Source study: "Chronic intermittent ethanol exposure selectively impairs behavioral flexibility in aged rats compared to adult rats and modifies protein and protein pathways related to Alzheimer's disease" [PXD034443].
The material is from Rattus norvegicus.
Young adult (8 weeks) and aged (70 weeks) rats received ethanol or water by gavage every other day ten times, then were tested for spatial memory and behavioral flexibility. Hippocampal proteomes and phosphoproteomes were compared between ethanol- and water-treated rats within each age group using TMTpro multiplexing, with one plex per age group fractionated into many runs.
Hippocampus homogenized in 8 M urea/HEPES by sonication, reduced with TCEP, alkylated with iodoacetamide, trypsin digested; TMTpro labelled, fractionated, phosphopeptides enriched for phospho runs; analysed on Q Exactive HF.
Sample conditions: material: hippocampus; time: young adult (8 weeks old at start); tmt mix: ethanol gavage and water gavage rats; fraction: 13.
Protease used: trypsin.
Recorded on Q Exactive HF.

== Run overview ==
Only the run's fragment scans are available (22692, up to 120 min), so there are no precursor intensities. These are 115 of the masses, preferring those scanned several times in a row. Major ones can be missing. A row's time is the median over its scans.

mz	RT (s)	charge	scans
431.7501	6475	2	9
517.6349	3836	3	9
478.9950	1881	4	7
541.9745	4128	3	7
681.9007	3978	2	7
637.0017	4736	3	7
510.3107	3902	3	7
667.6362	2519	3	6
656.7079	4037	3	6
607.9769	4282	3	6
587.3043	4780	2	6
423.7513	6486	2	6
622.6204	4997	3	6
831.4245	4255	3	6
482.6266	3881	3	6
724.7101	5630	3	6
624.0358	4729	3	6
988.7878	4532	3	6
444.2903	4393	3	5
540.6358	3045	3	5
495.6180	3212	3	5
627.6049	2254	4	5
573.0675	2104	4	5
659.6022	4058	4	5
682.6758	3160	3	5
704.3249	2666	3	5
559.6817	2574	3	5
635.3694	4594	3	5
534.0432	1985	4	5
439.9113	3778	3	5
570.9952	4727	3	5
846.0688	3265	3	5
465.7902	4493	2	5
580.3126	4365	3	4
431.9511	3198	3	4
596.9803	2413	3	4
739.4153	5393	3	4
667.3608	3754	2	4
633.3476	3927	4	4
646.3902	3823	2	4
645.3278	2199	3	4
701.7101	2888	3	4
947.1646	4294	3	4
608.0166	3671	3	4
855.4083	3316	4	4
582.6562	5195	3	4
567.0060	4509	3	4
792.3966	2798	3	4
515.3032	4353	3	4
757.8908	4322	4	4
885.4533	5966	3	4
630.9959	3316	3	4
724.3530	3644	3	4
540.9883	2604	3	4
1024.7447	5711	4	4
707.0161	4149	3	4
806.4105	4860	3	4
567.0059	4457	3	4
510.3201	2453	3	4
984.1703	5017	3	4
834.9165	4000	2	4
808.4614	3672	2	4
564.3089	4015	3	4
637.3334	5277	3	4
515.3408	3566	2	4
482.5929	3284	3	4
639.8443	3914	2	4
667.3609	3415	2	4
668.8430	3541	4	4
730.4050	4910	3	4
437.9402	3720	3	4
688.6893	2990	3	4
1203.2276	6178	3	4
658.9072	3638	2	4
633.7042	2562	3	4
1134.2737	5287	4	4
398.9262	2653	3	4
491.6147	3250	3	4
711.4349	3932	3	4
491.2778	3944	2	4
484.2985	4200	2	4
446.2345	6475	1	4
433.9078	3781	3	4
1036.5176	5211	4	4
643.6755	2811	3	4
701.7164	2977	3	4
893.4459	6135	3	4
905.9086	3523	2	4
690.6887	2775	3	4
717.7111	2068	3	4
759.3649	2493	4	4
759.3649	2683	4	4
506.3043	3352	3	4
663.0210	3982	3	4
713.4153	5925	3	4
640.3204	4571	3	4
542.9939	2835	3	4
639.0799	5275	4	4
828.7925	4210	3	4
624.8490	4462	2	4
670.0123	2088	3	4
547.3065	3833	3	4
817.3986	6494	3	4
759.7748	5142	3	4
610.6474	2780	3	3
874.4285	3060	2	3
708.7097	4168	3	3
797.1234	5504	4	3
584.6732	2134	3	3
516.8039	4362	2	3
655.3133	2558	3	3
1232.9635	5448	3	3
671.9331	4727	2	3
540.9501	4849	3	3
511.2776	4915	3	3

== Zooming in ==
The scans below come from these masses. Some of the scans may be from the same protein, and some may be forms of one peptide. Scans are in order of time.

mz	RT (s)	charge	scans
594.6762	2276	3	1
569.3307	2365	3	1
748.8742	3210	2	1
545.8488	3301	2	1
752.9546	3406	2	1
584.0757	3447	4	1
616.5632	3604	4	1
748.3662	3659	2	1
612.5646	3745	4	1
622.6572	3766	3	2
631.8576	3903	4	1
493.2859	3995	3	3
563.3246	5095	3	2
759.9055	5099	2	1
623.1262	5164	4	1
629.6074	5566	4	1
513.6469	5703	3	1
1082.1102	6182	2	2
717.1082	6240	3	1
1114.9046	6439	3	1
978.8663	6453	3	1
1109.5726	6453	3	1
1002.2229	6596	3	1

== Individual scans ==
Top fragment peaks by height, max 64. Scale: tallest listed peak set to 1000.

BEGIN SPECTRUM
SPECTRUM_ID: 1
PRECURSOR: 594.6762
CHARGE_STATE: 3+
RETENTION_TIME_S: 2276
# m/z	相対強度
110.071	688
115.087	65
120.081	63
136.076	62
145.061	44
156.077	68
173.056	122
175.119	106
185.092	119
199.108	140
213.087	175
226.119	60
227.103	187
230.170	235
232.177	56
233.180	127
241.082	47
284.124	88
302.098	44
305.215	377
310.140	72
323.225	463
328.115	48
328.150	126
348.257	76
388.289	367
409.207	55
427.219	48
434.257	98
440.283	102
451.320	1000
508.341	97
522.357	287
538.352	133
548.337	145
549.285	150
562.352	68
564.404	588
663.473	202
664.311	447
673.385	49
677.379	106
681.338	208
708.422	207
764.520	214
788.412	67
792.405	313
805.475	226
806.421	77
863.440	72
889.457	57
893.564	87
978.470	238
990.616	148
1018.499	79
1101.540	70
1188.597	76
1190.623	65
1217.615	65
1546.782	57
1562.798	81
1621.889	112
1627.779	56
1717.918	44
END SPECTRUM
Fragment matches:
* 451.32 = y1
* 564.40 = y2
* 663.47 = y3
* 764.52 = y4
* 893.56 = y5
* 990.62 = y6
* 792.41 = b4
* 889.46 = b5
* 1018.50 = b6
* 1101.54 = b7-H2O
* 310.14 = internal PET-H2O
* 328.15 = internal PET
* 427.22 = internal PETV
* 305.22 = cleaved tag
Sequence: EDDK[+304.2071]PETVIK[+304.2071]
Reliability: 99%
Protein: GTP:AMP phosphotransferase AK3, mitochondrial (Ak3, P29411)

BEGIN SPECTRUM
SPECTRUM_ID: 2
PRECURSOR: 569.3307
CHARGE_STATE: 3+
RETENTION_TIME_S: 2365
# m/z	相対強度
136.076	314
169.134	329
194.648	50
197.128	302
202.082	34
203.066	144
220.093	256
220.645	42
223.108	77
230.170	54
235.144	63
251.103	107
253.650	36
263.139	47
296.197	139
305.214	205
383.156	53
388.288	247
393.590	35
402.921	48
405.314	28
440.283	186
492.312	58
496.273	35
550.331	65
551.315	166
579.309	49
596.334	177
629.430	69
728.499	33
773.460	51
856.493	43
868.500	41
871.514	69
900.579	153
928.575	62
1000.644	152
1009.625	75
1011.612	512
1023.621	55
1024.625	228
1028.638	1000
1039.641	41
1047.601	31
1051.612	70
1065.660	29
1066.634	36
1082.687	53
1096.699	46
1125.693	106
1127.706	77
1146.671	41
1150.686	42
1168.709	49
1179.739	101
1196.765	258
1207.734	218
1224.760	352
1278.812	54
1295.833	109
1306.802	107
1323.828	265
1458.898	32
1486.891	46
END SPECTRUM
Fragment matches:
* 220.09 = y2
* 383.16 = y3
* 596.33 = b2
* 1028.64 = b3
* 1125.69 = b4
* 1224.76 = b5
* 1323.83 = b6
* 1486.89 = b7
* 202.08 = y2-H2O
* 203.07 = y2-NH3
* 579.31 = b2-NH3
* 1011.61 = b3-NH3
* 1207.73 = b5-NH3
* 1306.80 = b6-NH3
* 1000.64 = a3
* 1196.77 = a5
* 1295.83 = a6
* 1458.90 = a7
* 169.13 = internal PV-CO
* 197.13 = internal PV
* 223.11 = internal YS-CO
* 235.14 = internal VY-CO
* 251.10 = internal YS
* 263.14 = internal VY
* 296.20 = internal PVV
* 629.43 = internal K[+304.2071]PV
* 728.50 = internal K[+304.2071]PVV
* 136.08 = imm(Y)
* 305.21 = cleaved tag
Sequence: [+304.2071]-QYK[+304.2071]PVVYSN
Reliability: 99%
Protein: Guanine nucleotide-binding protein G(o) subunit alpha (Gnao1, P59215)

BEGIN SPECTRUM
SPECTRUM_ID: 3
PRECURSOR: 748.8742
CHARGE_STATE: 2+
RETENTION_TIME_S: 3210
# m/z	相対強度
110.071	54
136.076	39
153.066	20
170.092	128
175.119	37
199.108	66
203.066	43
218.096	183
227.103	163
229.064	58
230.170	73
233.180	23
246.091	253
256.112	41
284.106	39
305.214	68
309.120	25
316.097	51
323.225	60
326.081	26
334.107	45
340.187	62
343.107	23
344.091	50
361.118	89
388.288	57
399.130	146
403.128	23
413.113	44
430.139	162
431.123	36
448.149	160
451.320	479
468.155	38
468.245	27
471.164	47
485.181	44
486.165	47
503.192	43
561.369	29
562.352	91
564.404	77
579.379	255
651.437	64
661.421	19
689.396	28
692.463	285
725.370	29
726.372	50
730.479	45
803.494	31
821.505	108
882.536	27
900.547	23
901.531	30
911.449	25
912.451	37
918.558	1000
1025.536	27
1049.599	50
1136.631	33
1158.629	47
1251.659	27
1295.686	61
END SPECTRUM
Fragment matches:
* 451.32 = y1
* 579.38 = y2
* 692.46 = y3
* 821.51 = y4
* 918.56 = y5
* 1049.60 = y6
* 1136.63 = y7
* 1251.66 = y8
* 246.09 = b2
* 361.12 = b3
* 448.15 = b4
* 561.37 = y2-H2O
* 562.35 = y2-NH3
* 803.49 = y4-H2O
* 900.55 = y5-H2O
* 901.53 = y5-NH3
* 229.06 = b2-NH3
* 343.11 = b3-H2O
* 344.09 = b3-NH3
* 430.14 = b4-H2O
* 431.12 = b4-NH3
* 218.10 = a2
* 199.11 = internal PE-CO
* 203.07 = internal DS
* 227.10 = internal PE
* 316.10 = internal MDS-H2O
* 334.11 = internal MDS
* 340.19 = internal PEL
* 468.25 = internal PELQ
* 305.21 = cleaved tag
Sequence: NMDSMPELQK[+304.2071]
Reliability: 99%
Protein: Regulator of nonsense transcripts 1 (Upf1, A0A0U1RS25)

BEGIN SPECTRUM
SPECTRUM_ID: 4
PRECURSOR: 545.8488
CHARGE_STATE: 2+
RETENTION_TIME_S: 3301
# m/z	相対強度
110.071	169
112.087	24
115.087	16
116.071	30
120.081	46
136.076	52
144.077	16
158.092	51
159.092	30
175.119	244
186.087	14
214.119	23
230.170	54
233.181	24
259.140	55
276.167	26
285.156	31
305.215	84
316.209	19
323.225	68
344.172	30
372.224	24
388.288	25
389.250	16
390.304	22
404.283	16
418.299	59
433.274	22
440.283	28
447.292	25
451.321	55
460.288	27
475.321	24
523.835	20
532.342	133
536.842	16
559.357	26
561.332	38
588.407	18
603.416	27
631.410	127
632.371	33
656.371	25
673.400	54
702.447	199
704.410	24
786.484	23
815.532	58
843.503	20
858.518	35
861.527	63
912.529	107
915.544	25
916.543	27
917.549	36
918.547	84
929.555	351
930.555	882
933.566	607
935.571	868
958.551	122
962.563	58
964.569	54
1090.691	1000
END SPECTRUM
Fragment matches:
* 175.12 = y1
* 276.17 = y2
* 389.25 = y3
* 460.29 = y4
* 559.36 = y5
* 673.40 = y6
* 418.30 = b1
* 532.34 = b2
* 631.41 = b3
* 702.45 = b4
* 815.53 = b5
* 158.09 = y1-NH3
* 259.14 = y2-NH3
* 372.22 = y3-NH3
* 656.37 = y6-NH3
* 390.30 = a1
* 603.42 = a3
* 536.84 = precursor-H2O^2
* 1090.69 = precursor
* 112.09 = imm(R-NH3)
* 305.22 = cleaved tag
Sequence: [+304.2071]-LNVALTR
Reliability: 90%
Competing matches: [+304.2071]-LNVAITR [5%]
These differ only by I and L, which have the same mass.
Protein: Regulator of nonsense transcripts 1 (Upf1, A0A0U1RS25)

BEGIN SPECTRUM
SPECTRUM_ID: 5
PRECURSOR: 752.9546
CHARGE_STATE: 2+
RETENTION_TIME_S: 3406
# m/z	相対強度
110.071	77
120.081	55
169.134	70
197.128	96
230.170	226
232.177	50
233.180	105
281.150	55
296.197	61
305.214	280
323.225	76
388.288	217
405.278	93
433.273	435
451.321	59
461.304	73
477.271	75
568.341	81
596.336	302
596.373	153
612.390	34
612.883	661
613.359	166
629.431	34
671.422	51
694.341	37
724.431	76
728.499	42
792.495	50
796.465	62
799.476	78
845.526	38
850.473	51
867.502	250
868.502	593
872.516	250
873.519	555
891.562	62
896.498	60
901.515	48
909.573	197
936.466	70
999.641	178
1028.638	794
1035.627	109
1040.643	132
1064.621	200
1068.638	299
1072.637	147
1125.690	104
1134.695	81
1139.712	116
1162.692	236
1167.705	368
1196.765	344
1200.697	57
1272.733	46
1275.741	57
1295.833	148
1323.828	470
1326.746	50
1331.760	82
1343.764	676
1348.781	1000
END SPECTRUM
Relative to scan 2, this peptide measures about 201.08 Da lighter. The peaks in common include that scan's b2, b3, b4 and b6.
Fragment matches:
* 281.15 = y2
* 477.27 = y4
* 909.57 = y5
* 1072.64 = y6
* 433.27 = b1
* 596.34 = b2
* 1028.64 = b3
* 1125.69 = b4
* 612.88 = b5^2
* 1323.83 = b6
* 405.28 = a1
* 568.34 = a2
* 1295.83 = a6
* 296.20 = internal PVV
* 629.43 = internal K[+304.2071]PV
* 728.50 = internal K[+304.2071]PVV
* 792.50 = internal YK[+304.2071]PV
* 305.21 = cleaved tag
Sequence: [+304.2071]-QYK[+304.2071]PVVY
Reliability: 98%
Protein: Guanine nucleotide-binding protein G(o) subunit alpha (Gnao1, P59215)

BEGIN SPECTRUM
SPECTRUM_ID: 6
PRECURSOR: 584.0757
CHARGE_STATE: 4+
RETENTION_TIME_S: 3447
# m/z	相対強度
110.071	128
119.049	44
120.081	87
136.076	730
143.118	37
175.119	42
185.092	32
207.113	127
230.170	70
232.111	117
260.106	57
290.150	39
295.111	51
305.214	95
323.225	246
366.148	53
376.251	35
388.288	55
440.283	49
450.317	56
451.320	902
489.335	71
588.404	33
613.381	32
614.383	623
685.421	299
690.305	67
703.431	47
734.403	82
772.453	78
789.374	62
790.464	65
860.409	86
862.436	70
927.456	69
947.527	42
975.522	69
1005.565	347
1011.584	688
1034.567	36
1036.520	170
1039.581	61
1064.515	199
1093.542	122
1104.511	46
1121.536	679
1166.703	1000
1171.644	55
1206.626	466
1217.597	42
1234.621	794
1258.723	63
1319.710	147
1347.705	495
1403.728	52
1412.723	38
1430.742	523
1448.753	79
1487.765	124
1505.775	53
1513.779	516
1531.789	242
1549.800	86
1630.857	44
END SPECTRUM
Fragment matches:
* 451.32 = y1
* 614.38 = y2
* 685.42 = y3
* 927.46 = b5
* 1064.52 = b6
* 1121.54 = b7
* 1234.62 = b8
* 1347.71 = b9
* 1448.75 = b10
* 1549.80 = b11
* 1430.74 = b10-H2O
* 1531.79 = b11-H2O
* 1630.86 = b12-H2O
* 1036.52 = a6
* 1093.54 = a7
* 1206.63 = a8
* 1319.71 = a9
* 110.07 = imm(H)
* 120.08 = imm(F)
* 136.08 = imm(Y)
* 305.21 = cleaved tag
Sequence: [+304.2071]-C[+57.0215]VFSEHGLLTTVAYK[+304.2071]
Reliability: 99%
Protein: Glycerol kinase (Gk, Q63060)

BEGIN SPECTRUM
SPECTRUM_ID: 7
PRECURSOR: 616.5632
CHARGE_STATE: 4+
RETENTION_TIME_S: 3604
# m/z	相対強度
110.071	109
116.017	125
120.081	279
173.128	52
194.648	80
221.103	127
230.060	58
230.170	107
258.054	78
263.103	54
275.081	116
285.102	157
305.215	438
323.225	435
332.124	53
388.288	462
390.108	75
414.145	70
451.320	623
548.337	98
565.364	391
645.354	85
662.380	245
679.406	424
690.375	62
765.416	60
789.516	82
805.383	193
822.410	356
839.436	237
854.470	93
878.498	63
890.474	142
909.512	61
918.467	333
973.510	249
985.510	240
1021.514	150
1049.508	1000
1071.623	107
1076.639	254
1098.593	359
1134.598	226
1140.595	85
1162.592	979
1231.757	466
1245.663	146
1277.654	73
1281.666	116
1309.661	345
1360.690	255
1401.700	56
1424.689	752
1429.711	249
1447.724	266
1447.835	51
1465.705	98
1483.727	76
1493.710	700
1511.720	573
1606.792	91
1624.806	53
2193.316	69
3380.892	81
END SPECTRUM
Fragment matches:
* 451.32 = y1
* 565.36 = y2
* 679.41 = y3
* 839.44 = y4
* 805.38 = b4
* 918.47 = b5
* 1049.51 = b6
* 1162.59 = b7
* 1309.66 = b8
* 1424.69 = b9
* 1511.72 = b10
* 1624.81 = b11
* 548.34 = y2-NH3
* 662.38 = y3-NH3
* 822.41 = y4-NH3
* 854.47 = b5-CH4SO
* 985.51 = b6-CH4SO
* 1098.59 = b7-CH4SO
* 1245.66 = b8-CH4SO
* 1360.69 = b9-CH4SO
* 1447.72 = b10-CH4SO
* 1493.71 = b10-H2O
* 1606.79 = b11-H2O
* 890.47 = a5
* 1021.51 = a6
* 1134.60 = a7
* 1281.67 = a8
* 1483.73 = a10
* 263.10 = internal FD
* 275.08 = internal C[+57.0215]N
* 110.07 = imm(H)
* 120.08 = imm(F)
* 305.22 = cleaved tag
Sequence: [+304.2071]-M[+15.9949]HESLMLFDSIC[+57.0215]NNK[+304.2071]
Reliability: 95%
Protein: Guanine nucleotide-binding protein G(o) subunit alpha (Gnao1, P59215)

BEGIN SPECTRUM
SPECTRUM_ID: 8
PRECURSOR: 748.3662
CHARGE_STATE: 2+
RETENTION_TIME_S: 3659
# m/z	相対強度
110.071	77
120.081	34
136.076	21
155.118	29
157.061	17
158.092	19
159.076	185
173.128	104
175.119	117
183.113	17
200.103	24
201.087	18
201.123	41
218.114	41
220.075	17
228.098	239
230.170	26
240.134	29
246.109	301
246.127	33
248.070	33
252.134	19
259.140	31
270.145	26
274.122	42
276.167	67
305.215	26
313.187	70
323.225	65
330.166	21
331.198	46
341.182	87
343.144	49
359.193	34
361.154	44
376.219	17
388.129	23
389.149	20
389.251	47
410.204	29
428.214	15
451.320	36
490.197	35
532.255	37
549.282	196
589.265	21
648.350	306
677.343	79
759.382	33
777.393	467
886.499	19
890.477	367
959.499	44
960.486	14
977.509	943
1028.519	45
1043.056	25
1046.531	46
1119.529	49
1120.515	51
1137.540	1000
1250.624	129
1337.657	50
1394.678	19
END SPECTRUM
Fragment matches:
* 175.12 = y1
* 276.17 = y2
* 389.25 = y3
* 549.28 = y4
* 648.35 = y5
* 777.39 = y6
* 890.48 = y7
* 977.51 = y8
* 1137.54 = y9
* 1250.62 = y10
* 1337.66 = y11
* 1394.68 = y12
* 159.08 = b2
* 246.11 = b3
* 359.19 = b4
* 158.09 = y1-NH3
* 259.14 = y2-NH3
* 532.26 = y4-NH3
* 759.38 = y6-H2O
* 959.50 = y8-H2O
* 960.49 = y8-NH3
* 1119.53 = y9-H2O
* 1120.52 = y9-NH3
* 228.10 = b3-H2O
* 341.18 = b4-H2O
* 218.11 = a3
* 331.20 = a4
* 173.13 = internal SL-CO
* 183.11 = internal SL-H2O
* 201.12 = internal SL
* 220.08 = internal C[+57.0215]S-CO
* 246.13 = internal LC[+57.0215]-CO
* 248.07 = internal C[+57.0215]S
* 274.12 = internal LC[+57.0215]
* 330.17 = internal SLE
* 343.14 = internal SLC[+57.0215]-H2O
* 361.15 = internal SLC[+57.0215]
* 389.15 = internal EVC[+57.0215]
* 490.20 = internal C[+57.0215]SLE
Sequence: TGSLC[+57.0215]SLEVC[+57.0215]ITR
Reliability: 99%
Protein: Trafficking protein particle complex subunit 10 (Trappc10, F1MAQ4)

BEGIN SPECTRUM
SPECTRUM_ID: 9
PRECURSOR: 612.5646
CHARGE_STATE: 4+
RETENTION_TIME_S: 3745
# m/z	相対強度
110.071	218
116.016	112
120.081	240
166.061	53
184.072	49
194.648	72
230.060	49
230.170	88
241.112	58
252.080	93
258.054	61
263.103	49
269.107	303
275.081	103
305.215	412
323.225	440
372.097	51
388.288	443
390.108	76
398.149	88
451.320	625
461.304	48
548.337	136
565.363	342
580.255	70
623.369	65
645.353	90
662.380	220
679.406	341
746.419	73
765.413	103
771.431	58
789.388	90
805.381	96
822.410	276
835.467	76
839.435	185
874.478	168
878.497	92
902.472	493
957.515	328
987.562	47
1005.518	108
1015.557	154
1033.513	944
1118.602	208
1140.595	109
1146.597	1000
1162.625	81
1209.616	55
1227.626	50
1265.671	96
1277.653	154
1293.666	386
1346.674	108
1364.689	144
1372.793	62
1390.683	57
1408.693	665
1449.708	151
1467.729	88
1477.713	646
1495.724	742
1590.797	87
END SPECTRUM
Compared with scan 7, the neutral mass is about 15.99 Da lighter. Recurring here: scan 7's y1, y2, y3 and y4. Shifted by that mass: that scan's b4 to 789.39, b5 to 902.47, b6 to 1033.51, b7 to 1146.60, b8 to 1293.67.
Fragment matches:
* 451.32 = y1
* 565.36 = y2
* 679.41 = y3
* 839.44 = y4
* 789.39 = b4
* 902.47 = b5
* 1033.51 = b6
* 1146.60 = b7
* 1293.67 = b8
* 1408.69 = b9
* 1495.72 = b10
* 548.34 = y2-NH3
* 662.38 = y3-NH3
* 822.41 = y4-NH3
* 1390.68 = b9-H2O
* 1477.71 = b10-H2O
* 1590.80 = b11-H2O
* 874.48 = a5
* 1005.52 = a6
* 1118.60 = a7
* 1265.67 = a8
* 1467.73 = a10
* 263.10 = internal FD
* 275.08 = internal C[+57.0215]N
* 110.07 = imm(H)
* 120.08 = imm(F)
* 305.22 = cleaved tag
Sequence: [+304.2071]-MHESLMLFDSIC[+57.0215]NNK[+304.2071]
Reliability: 99%
Protein: Guanine nucleotide-binding protein G(o) subunit alpha (Gnao1, P59215)

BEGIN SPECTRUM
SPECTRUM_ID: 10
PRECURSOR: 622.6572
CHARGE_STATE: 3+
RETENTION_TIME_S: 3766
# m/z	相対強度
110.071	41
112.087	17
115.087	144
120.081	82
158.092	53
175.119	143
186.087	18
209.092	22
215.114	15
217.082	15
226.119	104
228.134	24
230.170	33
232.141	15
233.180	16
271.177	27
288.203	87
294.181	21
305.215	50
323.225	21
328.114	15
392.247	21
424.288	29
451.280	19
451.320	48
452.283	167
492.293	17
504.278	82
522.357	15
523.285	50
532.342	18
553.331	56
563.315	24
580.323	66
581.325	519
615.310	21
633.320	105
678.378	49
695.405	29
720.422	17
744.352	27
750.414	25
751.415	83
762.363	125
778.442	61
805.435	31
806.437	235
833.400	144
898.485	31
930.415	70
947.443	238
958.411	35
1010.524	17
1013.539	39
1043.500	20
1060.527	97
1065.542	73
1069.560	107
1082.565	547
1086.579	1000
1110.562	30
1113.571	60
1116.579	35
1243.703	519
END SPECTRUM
Fragment matches:
* 175.12 = y1
* 288.20 = y2
* 504.28 = y4
* 633.32 = y5
* 762.36 = y6
* 833.40 = y7
* 947.44 = y8
* 1060.53 = y9
* 452.28 = b1
* 581.33 = b2
* 678.38 = b3
* 806.44 = b4
* 158.09 = y1-NH3
* 271.18 = y2-NH3
* 615.31 = y5-H2O
* 744.35 = y6-H2O
* 930.42 = y8-NH3
* 1043.50 = y9-NH3
* 563.32 = b2-H2O
* 424.29 = a1
* 553.33 = a2
* 778.44 = a4
* 186.09 = internal NA
* 217.08 = internal ES
* 226.12 = internal PQ
* 228.13 = internal IN
* 112.09 = imm(R-NH3)
* 120.08 = imm(F)
* 305.22 = cleaved tag
Sequence: [+304.2071]-FEPQINAEESEIR
Reliability: 99%
Protein: Glycerol kinase (Gk, Q63060)

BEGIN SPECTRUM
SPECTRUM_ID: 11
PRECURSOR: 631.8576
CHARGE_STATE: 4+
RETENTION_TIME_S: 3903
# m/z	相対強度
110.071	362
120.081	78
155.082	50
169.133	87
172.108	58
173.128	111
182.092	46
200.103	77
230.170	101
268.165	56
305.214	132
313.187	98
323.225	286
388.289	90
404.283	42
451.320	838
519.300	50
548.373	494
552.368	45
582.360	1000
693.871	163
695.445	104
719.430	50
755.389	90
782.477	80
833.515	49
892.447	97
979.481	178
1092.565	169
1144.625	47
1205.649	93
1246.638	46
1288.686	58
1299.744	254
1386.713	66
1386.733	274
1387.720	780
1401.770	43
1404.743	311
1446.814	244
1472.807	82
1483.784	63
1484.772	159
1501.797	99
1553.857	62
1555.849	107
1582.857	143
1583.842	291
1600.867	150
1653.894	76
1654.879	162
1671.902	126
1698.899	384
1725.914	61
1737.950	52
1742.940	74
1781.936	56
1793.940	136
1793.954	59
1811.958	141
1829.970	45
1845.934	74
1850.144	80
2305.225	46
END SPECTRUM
Fragment matches:
* 451.32 = y1
* 582.36 = y2
* 695.45 = y3
* 782.48 = y4
* 1404.74 = b10
* 1501.80 = b11
* 1600.87 = b12
* 1671.90 = b13
* 1742.94 = b14
* 1829.97 = b15
* 1386.73 = b10-H2O
* 1387.72 = b10-NH3
* 693.87 = b10-H2O^2
* 1483.78 = b11-H2O
* 1484.77 = b11-NH3
* 1582.86 = b12-H2O
* 1583.84 = b12-NH3
* 1653.89 = b13-H2O
* 1654.88 = b13-NH3
* 1725.91 = b14-NH3
* 1811.96 = b15-H2O
* 268.17 = internal PVA
* 110.07 = imm(H)
* 120.08 = imm(F)
* 305.21 = cleaved tag
Sequence: [+304.2071]-QAILSHFSTDPVAASIMK[+304.2071]
Reliability: 90%
Protein: UBX domain protein 6 (Ubxn6, A0A0G2K012)

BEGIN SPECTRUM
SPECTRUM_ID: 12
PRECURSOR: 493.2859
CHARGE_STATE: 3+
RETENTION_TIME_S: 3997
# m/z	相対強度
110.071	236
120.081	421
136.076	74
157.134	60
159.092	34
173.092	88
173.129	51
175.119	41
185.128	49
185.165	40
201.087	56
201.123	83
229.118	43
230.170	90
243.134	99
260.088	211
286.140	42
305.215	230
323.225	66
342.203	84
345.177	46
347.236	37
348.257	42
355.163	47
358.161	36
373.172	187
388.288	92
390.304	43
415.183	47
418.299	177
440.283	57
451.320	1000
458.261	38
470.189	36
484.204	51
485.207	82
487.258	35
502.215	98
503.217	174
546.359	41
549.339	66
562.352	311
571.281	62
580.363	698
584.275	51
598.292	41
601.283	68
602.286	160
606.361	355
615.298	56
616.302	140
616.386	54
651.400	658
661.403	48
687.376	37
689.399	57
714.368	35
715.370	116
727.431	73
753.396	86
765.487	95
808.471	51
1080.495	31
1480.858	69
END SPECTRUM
Fragment matches:
* 451.32 = y1
* 580.36 = y2
* 651.40 = y3
* 201.12 = b2
* 373.17 = b4
* 615.30 = b6
* 714.37 = b7
* 562.35 = y2-H2O
* 355.16 = b4-H2O
* 173.13 = a2
* 345.18 = a4
* 260.09 = internal SGD
* 286.14 = internal GDL
* 342.20 = internal LEV
* 358.16 = internal DLE
* 415.18 = internal GDLE
* 305.22 = cleaved tag
Sequence: ISGDLEVLAEK[+304.2071]
Reliability: 98%
Protein: Acidic leucine-rich nuclear phosphoprotein 32 family member (Anp32a, A0ABK0L5R2)

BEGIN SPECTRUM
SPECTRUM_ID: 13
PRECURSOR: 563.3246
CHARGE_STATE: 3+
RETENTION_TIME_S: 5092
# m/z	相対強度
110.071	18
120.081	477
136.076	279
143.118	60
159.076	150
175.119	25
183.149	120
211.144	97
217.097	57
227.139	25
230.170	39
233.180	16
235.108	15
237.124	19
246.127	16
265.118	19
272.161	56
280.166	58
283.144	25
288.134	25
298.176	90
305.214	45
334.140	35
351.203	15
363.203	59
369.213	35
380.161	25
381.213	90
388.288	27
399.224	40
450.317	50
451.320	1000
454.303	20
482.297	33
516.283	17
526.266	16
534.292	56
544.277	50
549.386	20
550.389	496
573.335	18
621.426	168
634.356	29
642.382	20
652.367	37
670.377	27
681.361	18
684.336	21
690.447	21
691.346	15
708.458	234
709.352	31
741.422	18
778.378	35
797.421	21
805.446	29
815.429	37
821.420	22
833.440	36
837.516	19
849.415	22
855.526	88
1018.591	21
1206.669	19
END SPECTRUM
Fragment matches:
* 451.32 = y1
* 550.39 = y2
* 621.43 = y3
* 708.46 = y4
* 855.53 = y5
* 1018.59 = y6
* 1206.67 = y8
* 159.08 = b2
* 272.16 = b3
* 369.21 = b4
* 482.30 = b5
* 670.38 = b7
* 833.44 = b8
* 690.45 = y4-H2O
* 837.52 = y5-H2O
* 351.20 = b4-H2O
* 652.37 = b7-H2O
* 815.43 = b8-H2O
* 454.30 = a5
* 642.38 = a7
* 805.45 = a8
* 183.15 = internal LP-CO
* 211.14 = internal LP
* 217.10 = internal FS-H2O
* 235.11 = internal FS
* 237.12 = internal TY-CO
* 265.12 = internal TY
* 280.17 = internal PLS-H2O
* 298.18 = internal PLS
* 399.22 = internal PLST
* 709.35 = internal PLSTYF
* 120.08 = imm(F)
* 136.08 = imm(Y)
* 305.21 = cleaved tag
Sequence: TGLPLSTYFSAVK[+304.2071]
Reliability: 50%
Competing matches: TGLPISTYFSAVK[+304.2071] [50%]
These differ only by I and L, which have the same mass.
Protein: Glycerol kinase (Gk, Q63060)

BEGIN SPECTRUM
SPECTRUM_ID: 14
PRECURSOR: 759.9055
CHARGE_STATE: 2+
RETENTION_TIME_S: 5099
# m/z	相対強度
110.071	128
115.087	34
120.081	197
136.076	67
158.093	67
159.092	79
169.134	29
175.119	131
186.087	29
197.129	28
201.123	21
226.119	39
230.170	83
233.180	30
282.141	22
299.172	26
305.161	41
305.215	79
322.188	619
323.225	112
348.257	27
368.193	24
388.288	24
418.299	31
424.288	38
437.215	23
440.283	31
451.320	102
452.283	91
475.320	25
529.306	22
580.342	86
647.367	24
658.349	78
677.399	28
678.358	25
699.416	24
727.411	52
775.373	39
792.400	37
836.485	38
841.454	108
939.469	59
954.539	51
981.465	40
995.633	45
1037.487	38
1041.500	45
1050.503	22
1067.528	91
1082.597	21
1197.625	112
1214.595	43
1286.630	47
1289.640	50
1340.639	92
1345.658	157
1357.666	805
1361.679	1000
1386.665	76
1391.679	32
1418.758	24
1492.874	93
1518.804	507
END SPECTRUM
Fragment matches:
* 175.12 = y1
* 322.19 = y2
* 437.22 = y3
* 678.36 = y5
* 792.40 = y6
* 939.47 = y7
* 1067.53 = y8
* 452.28 = b1
* 580.34 = b2
* 727.41 = b3
* 841.45 = b4
* 954.54 = b5
* 1082.60 = b6
* 1197.63 = b7
* 158.09 = y1-NH3
* 305.16 = y2-NH3
* 775.37 = y6-NH3
* 1050.50 = y8-NH3
* 424.29 = a1
* 699.42 = a3
* 1518.80 = precursor
* 120.08 = imm(F)
* 305.22 = cleaved tag
Sequence: [+304.2071]-FQFNLQDFR
Reliability: 99%
Protein: Serine/threonine-protein kinase N2 (Pkn2, O08874)

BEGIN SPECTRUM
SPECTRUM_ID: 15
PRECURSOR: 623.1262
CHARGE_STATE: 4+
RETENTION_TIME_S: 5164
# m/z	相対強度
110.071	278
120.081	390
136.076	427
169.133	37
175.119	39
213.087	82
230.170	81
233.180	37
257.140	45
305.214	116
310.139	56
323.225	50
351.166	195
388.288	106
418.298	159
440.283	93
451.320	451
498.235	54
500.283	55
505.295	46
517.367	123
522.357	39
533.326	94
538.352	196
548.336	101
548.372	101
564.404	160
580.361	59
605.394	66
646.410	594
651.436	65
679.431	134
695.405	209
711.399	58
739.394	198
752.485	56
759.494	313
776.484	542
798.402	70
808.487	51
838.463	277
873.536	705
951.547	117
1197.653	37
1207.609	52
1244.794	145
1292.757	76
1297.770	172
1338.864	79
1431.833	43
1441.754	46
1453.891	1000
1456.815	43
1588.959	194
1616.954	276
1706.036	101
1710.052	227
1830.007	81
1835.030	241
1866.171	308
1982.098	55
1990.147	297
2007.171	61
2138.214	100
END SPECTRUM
Fragment matches:
* 451.32 = y1
* 564.40 = y2
* 679.43 = y3
* 776.48 = y4
* 873.54 = y5
* 418.30 = b1
* 517.37 = b2
* 646.41 = b3
* 759.49 = b4
* 1338.86 = b6
* 1453.89 = b7
* 1616.95 = b8
* 1588.96 = a8
* 213.09 = internal PD
* 310.14 = internal PPD
* 548.34 = internal K[+304.2071]D
* 695.41 = internal FK[+304.2071]D
* 711.40 = internal K[+304.2071]DY
* 808.49 = internal IFK[+304.2071]D
* 120.08 = imm(F)
* 136.08 = imm(Y)
* 305.21 = cleaved tag
Sequence: [+304.2071]-IVEIFK[+304.2071]DYPPDIK[+304.2071]
Reliability: 99%
Protein: Modulator of VRAC current 1 (Mlc1, D4ABB2)

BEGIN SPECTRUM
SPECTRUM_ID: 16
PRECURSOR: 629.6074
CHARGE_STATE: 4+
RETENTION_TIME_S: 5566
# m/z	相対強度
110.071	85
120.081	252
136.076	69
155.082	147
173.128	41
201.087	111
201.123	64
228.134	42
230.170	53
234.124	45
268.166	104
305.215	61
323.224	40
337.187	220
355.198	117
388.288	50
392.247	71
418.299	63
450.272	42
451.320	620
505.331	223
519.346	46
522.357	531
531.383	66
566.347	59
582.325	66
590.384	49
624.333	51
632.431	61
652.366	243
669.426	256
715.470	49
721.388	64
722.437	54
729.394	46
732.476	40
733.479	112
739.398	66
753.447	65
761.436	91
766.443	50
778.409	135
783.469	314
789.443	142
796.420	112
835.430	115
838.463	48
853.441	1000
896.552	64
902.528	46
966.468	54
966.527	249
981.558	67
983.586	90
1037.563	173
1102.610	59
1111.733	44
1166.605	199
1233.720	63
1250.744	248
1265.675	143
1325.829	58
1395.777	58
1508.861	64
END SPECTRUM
Fragment matches:
* 451.32 = y1
* 522.36 = y2
* 669.43 = y3
* 783.47 = y4
* 896.55 = y5
* 983.59 = y6
* 1250.74 = y9
* 392.25 = b1
* 505.33 = b2
* 652.37 = b3
* 739.40 = b4
* 796.42 = b5
* 853.44 = b6
* 966.53 = b7
* 1037.56 = b8
* 1166.61 = b9
* 1265.68 = b10
* 766.44 = y4-NH3
* 1233.72 = y9-NH3
* 721.39 = b4-H2O
* 778.41 = b5-H2O
* 789.44 = b6-CH4SO
* 835.43 = b6-H2O
* 902.53 = b7-CH4SO
* 1102.61 = b9-CH4SO
* 155.08 = internal PG
* 173.13 = internal LS-CO
* 201.09 = internal AE
* 201.12 = internal LS
* 228.13 = internal IN
* 268.17 = internal PGL
* 355.20 = internal PGLS
* 582.33 = internal PGLSIN
* 120.08 = imm(F)
* 305.22 = cleaved tag
Sequence: [+304.2071]-SLM[+15.9949]SGGLAEVPGLSINFAK[+304.2071]
Reliability: 99%
Protein: Peroxisomal multifunctional enzyme type 2 (Hsd17b4, P97852)

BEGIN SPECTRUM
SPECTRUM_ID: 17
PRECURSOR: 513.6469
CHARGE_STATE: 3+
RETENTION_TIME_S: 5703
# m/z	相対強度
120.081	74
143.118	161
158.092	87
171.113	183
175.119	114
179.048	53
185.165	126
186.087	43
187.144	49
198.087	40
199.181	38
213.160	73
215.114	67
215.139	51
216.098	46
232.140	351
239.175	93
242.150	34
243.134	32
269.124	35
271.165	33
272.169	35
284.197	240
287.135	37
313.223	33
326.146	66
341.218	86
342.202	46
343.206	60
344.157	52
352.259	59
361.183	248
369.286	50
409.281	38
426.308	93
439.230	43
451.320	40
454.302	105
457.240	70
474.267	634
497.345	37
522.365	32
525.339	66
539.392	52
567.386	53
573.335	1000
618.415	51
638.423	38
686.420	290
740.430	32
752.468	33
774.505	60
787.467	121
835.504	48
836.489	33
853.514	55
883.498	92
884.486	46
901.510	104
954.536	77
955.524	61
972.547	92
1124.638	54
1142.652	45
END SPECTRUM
Fragment matches:
* 175.12 = y1
* 232.14 = y2
* 361.18 = y3
* 474.27 = y4
* 573.34 = y5
* 686.42 = y6
* 787.47 = y7
* 901.51 = y8
* 972.55 = y9
* 1142.65 = y11
* 171.11 = b2
* 284.20 = b3
* 454.30 = b5
* 567.39 = b6
* 638.42 = b7
* 752.47 = b8
* 853.51 = b9
* 158.09 = y1-NH3
* 215.11 = y2-NH3
* 344.16 = y3-NH3
* 457.24 = y4-NH3
* 883.50 = y8-H2O
* 884.49 = y8-NH3
* 954.54 = y9-H2O
* 955.52 = y9-NH3
* 1124.64 = y11-H2O
* 835.50 = b9-H2O
* 836.49 = b9-NH3
* 143.12 = a2
* 426.31 = a5
* 539.39 = a6
* 185.17 = internal LV-CO
* 186.09 = internal AN
* 187.14 = internal TL-CO
* 198.09 = internal NT-H2O
* 213.16 = internal LV
* 215.14 = internal TL
* 216.10 = internal NT
* 242.15 = internal GLA
* 243.13 = internal IE
* 269.12 = internal ANT-H2O
* 287.14 = internal ANT
* 341.22 = internal GLLG
* 342.20 = internal VIE
Sequence: LGLLGLANTLVIEGR
Reliability: 99%
Protein: Peroxisomal multifunctional enzyme type 2 (Hsd17b4, P97852)

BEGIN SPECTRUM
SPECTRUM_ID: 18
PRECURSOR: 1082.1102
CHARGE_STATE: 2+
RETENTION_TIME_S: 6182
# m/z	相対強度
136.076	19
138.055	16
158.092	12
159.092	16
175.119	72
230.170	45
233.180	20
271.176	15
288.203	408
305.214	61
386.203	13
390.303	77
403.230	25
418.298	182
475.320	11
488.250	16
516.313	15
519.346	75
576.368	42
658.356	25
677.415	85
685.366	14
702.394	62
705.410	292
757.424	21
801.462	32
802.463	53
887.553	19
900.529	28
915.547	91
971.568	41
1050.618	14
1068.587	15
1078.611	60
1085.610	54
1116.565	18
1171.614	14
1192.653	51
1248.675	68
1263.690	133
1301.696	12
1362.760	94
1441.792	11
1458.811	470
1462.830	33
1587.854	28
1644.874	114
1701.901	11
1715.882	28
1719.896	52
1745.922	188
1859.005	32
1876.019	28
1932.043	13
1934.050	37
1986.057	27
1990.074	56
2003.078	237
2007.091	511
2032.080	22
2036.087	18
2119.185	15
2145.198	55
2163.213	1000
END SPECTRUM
Fragment matches:
* 175.12 = y1
* 288.20 = y2
* 403.23 = y3
* 516.31 = y4
* 702.39 = y5
* 801.46 = y6
* 900.53 = y7
* 971.57 = y8
* 1085.61 = y9
* 1248.68 = y10
* 1458.81 = y12
* 1587.85 = y13
* 1644.87 = y14
* 1745.92 = y15
* 418.30 = b1
* 519.35 = b2
* 576.37 = b3
* 705.41 = b4
* 802.46 = b5
* 915.55 = b6
* 1078.61 = b7
* 1192.65 = b8
* 1263.69 = b9
* 1362.76 = b10
* 1876.02 = b14
* 158.09 = y1-NH3
* 271.18 = y2-NH3
* 386.20 = y3-NH3
* 685.37 = y5-NH3
* 1068.59 = y9-NH3
* 1441.79 = y12-NH3
* 1859.01 = b14-NH3
* 390.30 = a1
* 677.42 = a4
* 887.55 = a6
* 1050.62 = a7
* 2163.21 = precursor
* 488.25 = internal PLYN
* 658.36 = internal PLYNAV
* 136.08 = imm(Y)
* 159.09 = imm(W)
* 305.21 = cleaved tag
Sequence: [+304.2071]-LTGEPLYNAVVWLDLR
Reliability: 99%
Protein: Glycerol kinase (Gk, Q63060)

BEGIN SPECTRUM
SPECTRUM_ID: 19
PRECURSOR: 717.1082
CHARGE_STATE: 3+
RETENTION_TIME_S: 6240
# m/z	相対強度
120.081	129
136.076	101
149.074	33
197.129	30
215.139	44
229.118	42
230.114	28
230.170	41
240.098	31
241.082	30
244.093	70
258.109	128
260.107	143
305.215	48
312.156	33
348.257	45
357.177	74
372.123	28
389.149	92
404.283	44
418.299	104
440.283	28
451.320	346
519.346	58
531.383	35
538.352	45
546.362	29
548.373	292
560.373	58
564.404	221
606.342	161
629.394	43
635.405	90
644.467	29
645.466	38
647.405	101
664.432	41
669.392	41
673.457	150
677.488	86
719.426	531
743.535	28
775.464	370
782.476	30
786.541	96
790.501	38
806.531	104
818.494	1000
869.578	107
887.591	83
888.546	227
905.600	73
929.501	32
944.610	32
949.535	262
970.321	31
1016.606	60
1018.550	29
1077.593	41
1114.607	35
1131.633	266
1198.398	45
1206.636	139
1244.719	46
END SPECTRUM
Fragment matches:
* 451.32 = y1
* 564.40 = y2
* 677.49 = y3
* 806.53 = y4
* 905.60 = y5
* 418.30 = b1
* 519.35 = b2
* 647.41 = b3
* 775.46 = b4
* 888.55 = b5
* 1016.61 = b6
* 1131.63 = b7
* 1244.72 = b8
* 887.59 = y5-H2O
* 629.39 = b3-H2O
* 1114.61 = b7-NH3
* 357.18 = internal LQD
* 305.22 = cleaved tag
Sequence: [+304.2071]-ITQQLQDIVEILK[+304.2071]
Reliability: 99%
Protein: Protein phosphatase 1H (Ppm1h, Q5M821)

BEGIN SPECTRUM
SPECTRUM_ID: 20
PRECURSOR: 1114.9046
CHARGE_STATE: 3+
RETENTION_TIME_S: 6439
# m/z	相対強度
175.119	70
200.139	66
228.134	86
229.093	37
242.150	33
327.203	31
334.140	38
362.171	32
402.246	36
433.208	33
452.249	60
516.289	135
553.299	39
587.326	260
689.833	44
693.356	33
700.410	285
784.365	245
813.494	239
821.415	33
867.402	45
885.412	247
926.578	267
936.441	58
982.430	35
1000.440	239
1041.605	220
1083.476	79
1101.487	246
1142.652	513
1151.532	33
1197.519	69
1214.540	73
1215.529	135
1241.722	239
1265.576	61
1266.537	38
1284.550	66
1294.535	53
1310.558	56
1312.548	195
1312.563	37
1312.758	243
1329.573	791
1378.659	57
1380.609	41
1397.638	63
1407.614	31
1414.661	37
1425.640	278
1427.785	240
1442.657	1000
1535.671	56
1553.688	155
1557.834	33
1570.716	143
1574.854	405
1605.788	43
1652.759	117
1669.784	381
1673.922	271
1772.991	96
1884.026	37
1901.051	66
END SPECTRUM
Fragment matches:
* 175.12 = y1
* 402.25 = y3
* 516.29 = y4
* 587.33 = y5
* 700.41 = y6
* 813.49 = y7
* 926.58 = y8
* 1041.61 = y9
* 1142.65 = y10
* 1241.72 = y11
* 1312.76 = y12
* 1427.79 = y13
* 1574.85 = y14
* 1673.92 = y15
* 1772.99 = y16
* 1901.05 = y17
* 452.25 = b1
* 553.30 = b2
* 784.37 = b4
* 885.41 = b5
* 1000.44 = b6
* 1101.49 = b7
* 1215.53 = b8
* 1329.57 = b9
* 1442.66 = b10
* 1570.72 = b11
* 1669.78 = b12
* 1557.83 = y14-NH3
* 1884.03 = y17-NH3
* 821.42 = b5-CH4SO
* 867.40 = b5-H2O
* 936.44 = b6-CH4SO
* 982.43 = b6-H2O
* 1083.48 = b7-H2O
* 1151.53 = b8-CH4SO
* 1197.52 = b8-H2O
* 1265.58 = b9-CH4SO
* 1312.55 = b9-NH3
* 1378.66 = b10-CH4SO
* 1425.64 = b10-NH3
* 1553.69 = b11-NH3
* 1605.79 = b12-CH4SO
* 1652.76 = b12-NH3
* 1414.66 = a10
* 200.14 = internal NI-CO
* 228.13 = internal NI
* 229.09 = internal NN
* 242.15 = internal IQ
* 327.20 = internal QVV
* 334.14 = internal FDA
* 362.17 = internal VFD
* 433.21 = internal VFDA
Sequence: [+304.2071]-M[+15.9949]TC[+57.0215]ATDTNNIQVVFDAVTDIIIANNLR
Reliability: 99%
Protein: Guanine nucleotide-binding protein G(o) subunit alpha (Gnao1, P59215)

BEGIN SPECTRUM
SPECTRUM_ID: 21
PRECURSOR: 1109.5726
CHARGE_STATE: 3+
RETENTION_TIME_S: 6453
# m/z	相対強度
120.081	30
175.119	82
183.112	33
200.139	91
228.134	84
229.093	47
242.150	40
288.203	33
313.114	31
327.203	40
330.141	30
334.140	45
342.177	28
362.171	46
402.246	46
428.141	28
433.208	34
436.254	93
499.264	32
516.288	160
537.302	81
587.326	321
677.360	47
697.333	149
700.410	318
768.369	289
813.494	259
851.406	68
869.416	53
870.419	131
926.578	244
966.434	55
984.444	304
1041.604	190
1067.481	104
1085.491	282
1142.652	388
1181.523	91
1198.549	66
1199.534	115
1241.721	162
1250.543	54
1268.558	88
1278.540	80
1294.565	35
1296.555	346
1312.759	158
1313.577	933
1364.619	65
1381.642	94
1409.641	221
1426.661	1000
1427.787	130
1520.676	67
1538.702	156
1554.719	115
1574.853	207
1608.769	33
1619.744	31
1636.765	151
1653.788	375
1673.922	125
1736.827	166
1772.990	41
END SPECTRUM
Against scan 20, this peptide measures about 16.00 Da lighter. Recurring here: scan 20's y9, y10, y11, y12, y13, y14, y15 and y16. Shifted by that mass: scan 20's b1 to 436.25, b2 to 537.30, b4 to 768.37, b5 to 869.42, b6 to 984.44.
Fragment matches:
* 175.12 = y1
* 288.20 = y2
* 402.25 = y3
* 516.29 = y4
* 587.33 = y5
* 700.41 = y6
* 813.49 = y7
* 926.58 = y8
* 1041.60 = y9
* 1142.65 = y10
* 1241.72 = y11
* 1312.76 = y12
* 1427.79 = y13
* 1574.85 = y14
* 1673.92 = y15
* 1772.99 = y16
* 436.25 = b1
* 537.30 = b2
* 697.33 = b3
* 768.37 = b4
* 869.42 = b5
* 984.44 = b6
* 1085.49 = b7
* 1199.53 = b8
* 1313.58 = b9
* 1426.66 = b10
* 1554.72 = b11
* 1653.79 = b12
* 499.26 = y4-NH3
* 851.41 = b5-H2O
* 966.43 = b6-H2O
* 1067.48 = b7-H2O
* 1181.52 = b8-H2O
* 1296.56 = b9-NH3
* 1409.64 = b10-NH3
* 1636.77 = b12-NH3
* 200.14 = internal NI-CO
* 228.13 = internal NI
* 229.09 = internal NN
* 242.15 = internal IQ
* 327.20 = internal QVV
* 330.14 = internal TNN
* 334.14 = internal FDA
* 342.18 = internal NNI
* 362.17 = internal VFD
* 433.21 = internal VFDA
* 120.08 = imm(F)
Sequence: [+304.2071]-MTC[+57.0215]ATDTNNIQVVFDAVTDIIIANNLR
Reliability: 99%
Protein: Guanine nucleotide-binding protein G(o) subunit alpha (Gnao1, P59215)

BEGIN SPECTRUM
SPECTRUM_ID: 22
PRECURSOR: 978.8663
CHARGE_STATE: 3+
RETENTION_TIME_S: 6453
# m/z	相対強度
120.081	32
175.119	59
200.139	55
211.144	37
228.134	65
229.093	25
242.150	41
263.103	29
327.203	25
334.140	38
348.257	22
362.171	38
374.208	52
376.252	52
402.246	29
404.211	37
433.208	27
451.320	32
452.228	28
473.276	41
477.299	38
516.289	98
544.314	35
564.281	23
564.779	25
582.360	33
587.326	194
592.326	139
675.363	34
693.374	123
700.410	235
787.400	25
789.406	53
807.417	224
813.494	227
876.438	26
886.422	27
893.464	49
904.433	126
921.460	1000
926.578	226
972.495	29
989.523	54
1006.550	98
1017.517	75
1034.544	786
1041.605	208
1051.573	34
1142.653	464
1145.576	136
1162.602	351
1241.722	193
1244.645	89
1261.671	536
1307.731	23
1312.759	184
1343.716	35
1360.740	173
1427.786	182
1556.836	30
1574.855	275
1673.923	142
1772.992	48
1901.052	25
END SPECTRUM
Relative to scan 21, this peptide measures about 392.12 Da lighter. Recurring here: that scan's y9, y10, y11, y12, y13, y14, y15 and y16. Moved by the same mass: that scan's b4 to 376.25 (b1 here), b5 to 477.30 (b2 here), b6 to 592.33 (b3 here), b7 to 693.37 (b4 here), b8 to 807.42 (b5 here).
Fragment matches:
* 175.12 = y1
* 402.25 = y3
* 516.29 = y4
* 587.33 = y5
* 700.41 = y6
* 813.49 = y7
* 926.58 = y8
* 1041.61 = y9
* 1142.65 = y10
* 1241.72 = y11
* 1312.76 = y12
* 1427.79 = y13
* 1574.86 = y14
* 1673.92 = y15
* 1772.99 = y16
* 1901.05 = y17
* 376.25 = b1
* 477.30 = b2
* 592.33 = b3
* 693.37 = b4
* 807.42 = b5
* 921.46 = b6
* 1034.54 = b7
* 1162.60 = b8
* 1261.67 = b9
* 1360.74 = b10
* 1556.84 = y14-H2O
* 675.36 = b4-H2O
* 789.41 = b5-H2O
* 904.43 = b6-NH3
* 1017.52 = b7-NH3
* 1145.58 = b8-NH3
* 1244.65 = b9-NH3
* 1343.72 = b10-NH3
* 348.26 = a1
* 893.46 = a6
* 1006.55 = a7
* 200.14 = internal NI-CO
* 228.13 = internal NI
* 229.09 = internal NN
* 242.15 = internal IQ
* 263.10 = internal FD
* 327.20 = internal QVV
* 334.14 = internal FDA
* 362.17 = internal VFD
* 433.21 = internal VFDA
* 120.08 = imm(F)
Sequence: [+304.2071]-ATDTNNIQVVFDAVTDIIIANNLR
Reliability: 99%
Protein: Guanine nucleotide-binding protein G(o) subunit alpha (Gnao1, P59215)

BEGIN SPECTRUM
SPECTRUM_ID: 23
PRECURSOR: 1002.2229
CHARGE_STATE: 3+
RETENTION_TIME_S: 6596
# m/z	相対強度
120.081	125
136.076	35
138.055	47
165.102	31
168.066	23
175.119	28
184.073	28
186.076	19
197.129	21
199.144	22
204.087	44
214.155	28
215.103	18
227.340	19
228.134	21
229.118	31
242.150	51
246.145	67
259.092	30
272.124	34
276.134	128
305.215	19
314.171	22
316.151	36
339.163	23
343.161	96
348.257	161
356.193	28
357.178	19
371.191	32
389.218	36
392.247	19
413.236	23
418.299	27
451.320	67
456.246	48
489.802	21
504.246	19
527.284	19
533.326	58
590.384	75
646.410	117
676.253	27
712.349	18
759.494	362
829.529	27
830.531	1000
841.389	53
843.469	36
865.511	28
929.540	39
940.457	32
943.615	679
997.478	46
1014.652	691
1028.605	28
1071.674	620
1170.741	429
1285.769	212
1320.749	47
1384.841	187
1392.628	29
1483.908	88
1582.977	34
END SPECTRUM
Fragment matches:
* 246.15 = y2
* 418.30 = b1
* 533.33 = b2
* 646.41 = b3
* 759.49 = b4
* 830.53 = b5
* 943.62 = b6
* 1014.65 = b7
* 1071.67 = b8
* 1170.74 = b9
* 1285.77 = b10
* 1384.84 = b11
* 1483.91 = b12
* 1582.98 = b13
* 228.13 = y2-H2O
* 229.12 = y2-NH3
* 356.19 = y3-H2O
* 357.18 = y3-NH3
* 504.25 = y4-NH3
* 199.14 = internal VV
* 214.16 = internal QI-CO
* 215.10 = internal VD
* 242.15 = internal QI
* 272.12 = internal GVD
* 276.13 = internal FQ
* 314.17 = internal VDV
* 316.15 = internal LDS
* 343.16 = internal AGVD
* 371.19 = internal GVDV
* 389.22 = internal IFQ
* 413.24 = internal DLLA
* 120.08 = imm(F)
* 305.22 = cleaved tag
Sequence: [+304.2071]-LDLLALAGVDVVVLDSSQGNSIFQIN
Reliability: 99%
Protein: Inosine-5'-monophosphate dehydrogenase 2 (Impdh2, E9PU28)

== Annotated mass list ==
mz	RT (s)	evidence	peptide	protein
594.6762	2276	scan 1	EDDK[+304.2071]PETVIK[+304.2071]	Ak3
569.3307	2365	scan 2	[+304.2071]-QYK[+304.2071]PVVYSN	Gnao1
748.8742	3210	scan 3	NMDSMPELQK[+304.2071]	Upf1
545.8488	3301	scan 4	[+304.2071]-LNVALTR	Upf1
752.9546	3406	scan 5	[+304.2071]-QYK[+304.2071]PVVY	Gnao1
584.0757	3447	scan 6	[+304.2071]-C[+57.0215]VFSEHGLLTTVAYK[+304.2071]	Gk
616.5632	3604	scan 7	[+304.2071]-M[+15.9949]HESLMLFDSIC[+57.0215]NNK[+304.2071]	Gnao1
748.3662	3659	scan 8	TGSLC[+57.0215]SLEVC[+57.0215]ITR	Trappc10
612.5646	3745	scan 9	[+304.2071]-MHESLMLFDSIC[+57.0215]NNK[+304.2071]	Gnao1
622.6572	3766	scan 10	[+304.2071]-FEPQINAEESEIR	Gk
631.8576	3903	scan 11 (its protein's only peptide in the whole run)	[+304.2071]-QAILSHFSTDPVAASIMK[+304.2071]	Ubxn6 (rests on one peptide)
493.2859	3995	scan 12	ISGDLEVLAEK[+304.2071]	Anp32a
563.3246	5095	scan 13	TGLPLSTYFSAVK[+304.2071] (I or L uncertain)	Gk
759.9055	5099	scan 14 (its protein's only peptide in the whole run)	[+304.2071]-FQFNLQDFR	Pkn2 (rests on one peptide)
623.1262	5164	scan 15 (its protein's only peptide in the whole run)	[+304.2071]-IVEIFK[+304.2071]DYPPDIK[+304.2071]	Mlc1 (rests on one peptide)
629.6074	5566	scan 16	[+304.2071]-SLM[+15.9949]SGGLAEVPGLSINFAK[+304.2071]	Hsd17b4
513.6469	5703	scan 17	LGLLGLANTLVIEGR	Hsd17b4
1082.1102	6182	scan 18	[+304.2071]-LTGEPLYNAVVWLDLR	Gk
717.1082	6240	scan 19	[+304.2071]-ITQQLQDIVEILK[+304.2071]	Ppm1h
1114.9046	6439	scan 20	[+304.2071]-M[+15.9949]TC[+57.0215]ATDTNNIQVVFDAVTDIIIANNLR	Gnao1
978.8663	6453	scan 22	[+304.2071]-ATDTNNIQVVFDAVTDIIIANNLR	Gnao1
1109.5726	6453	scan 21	[+304.2071]-MTC[+57.0215]ATDTNNIQVVFDAVTDIIIANNLR	Gnao1
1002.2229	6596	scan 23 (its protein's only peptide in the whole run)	[+304.2071]-LDLLALAGVDVVVLDSSQGNSIFQIN	Impdh2 (rests on one peptide)

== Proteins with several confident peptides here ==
- Scans 2, 5, 7, 9, 20, 21 and 22: 5 peptides of Guanine nucleotide-binding protein G(o) subunit alpha (Gnao1, P59215). These scans cover residues 68-76, 244-258 and 323-349 of its 354 residues.
- Scans 3 and 4: 2 peptides of Regulator of nonsense transcripts 1 (Upf1, A0A0U1RS25). These scans cover residues 573-582 and 865-871 of its 1124 residues.
- Scans 6, 10, 13 and 18: 4 peptides of Glycerol kinase (Gk, Q63060). These scans cover residues 103-118, 141-153, 299-313 and 493-505 of its 559 residues.
- Scans 16 and 17: 2 peptides of Peroxisomal multifunctional enzyme type 2 (Hsd17b4, P97852). These scans cover residues 169-183 and 384-402 of its 735 residues.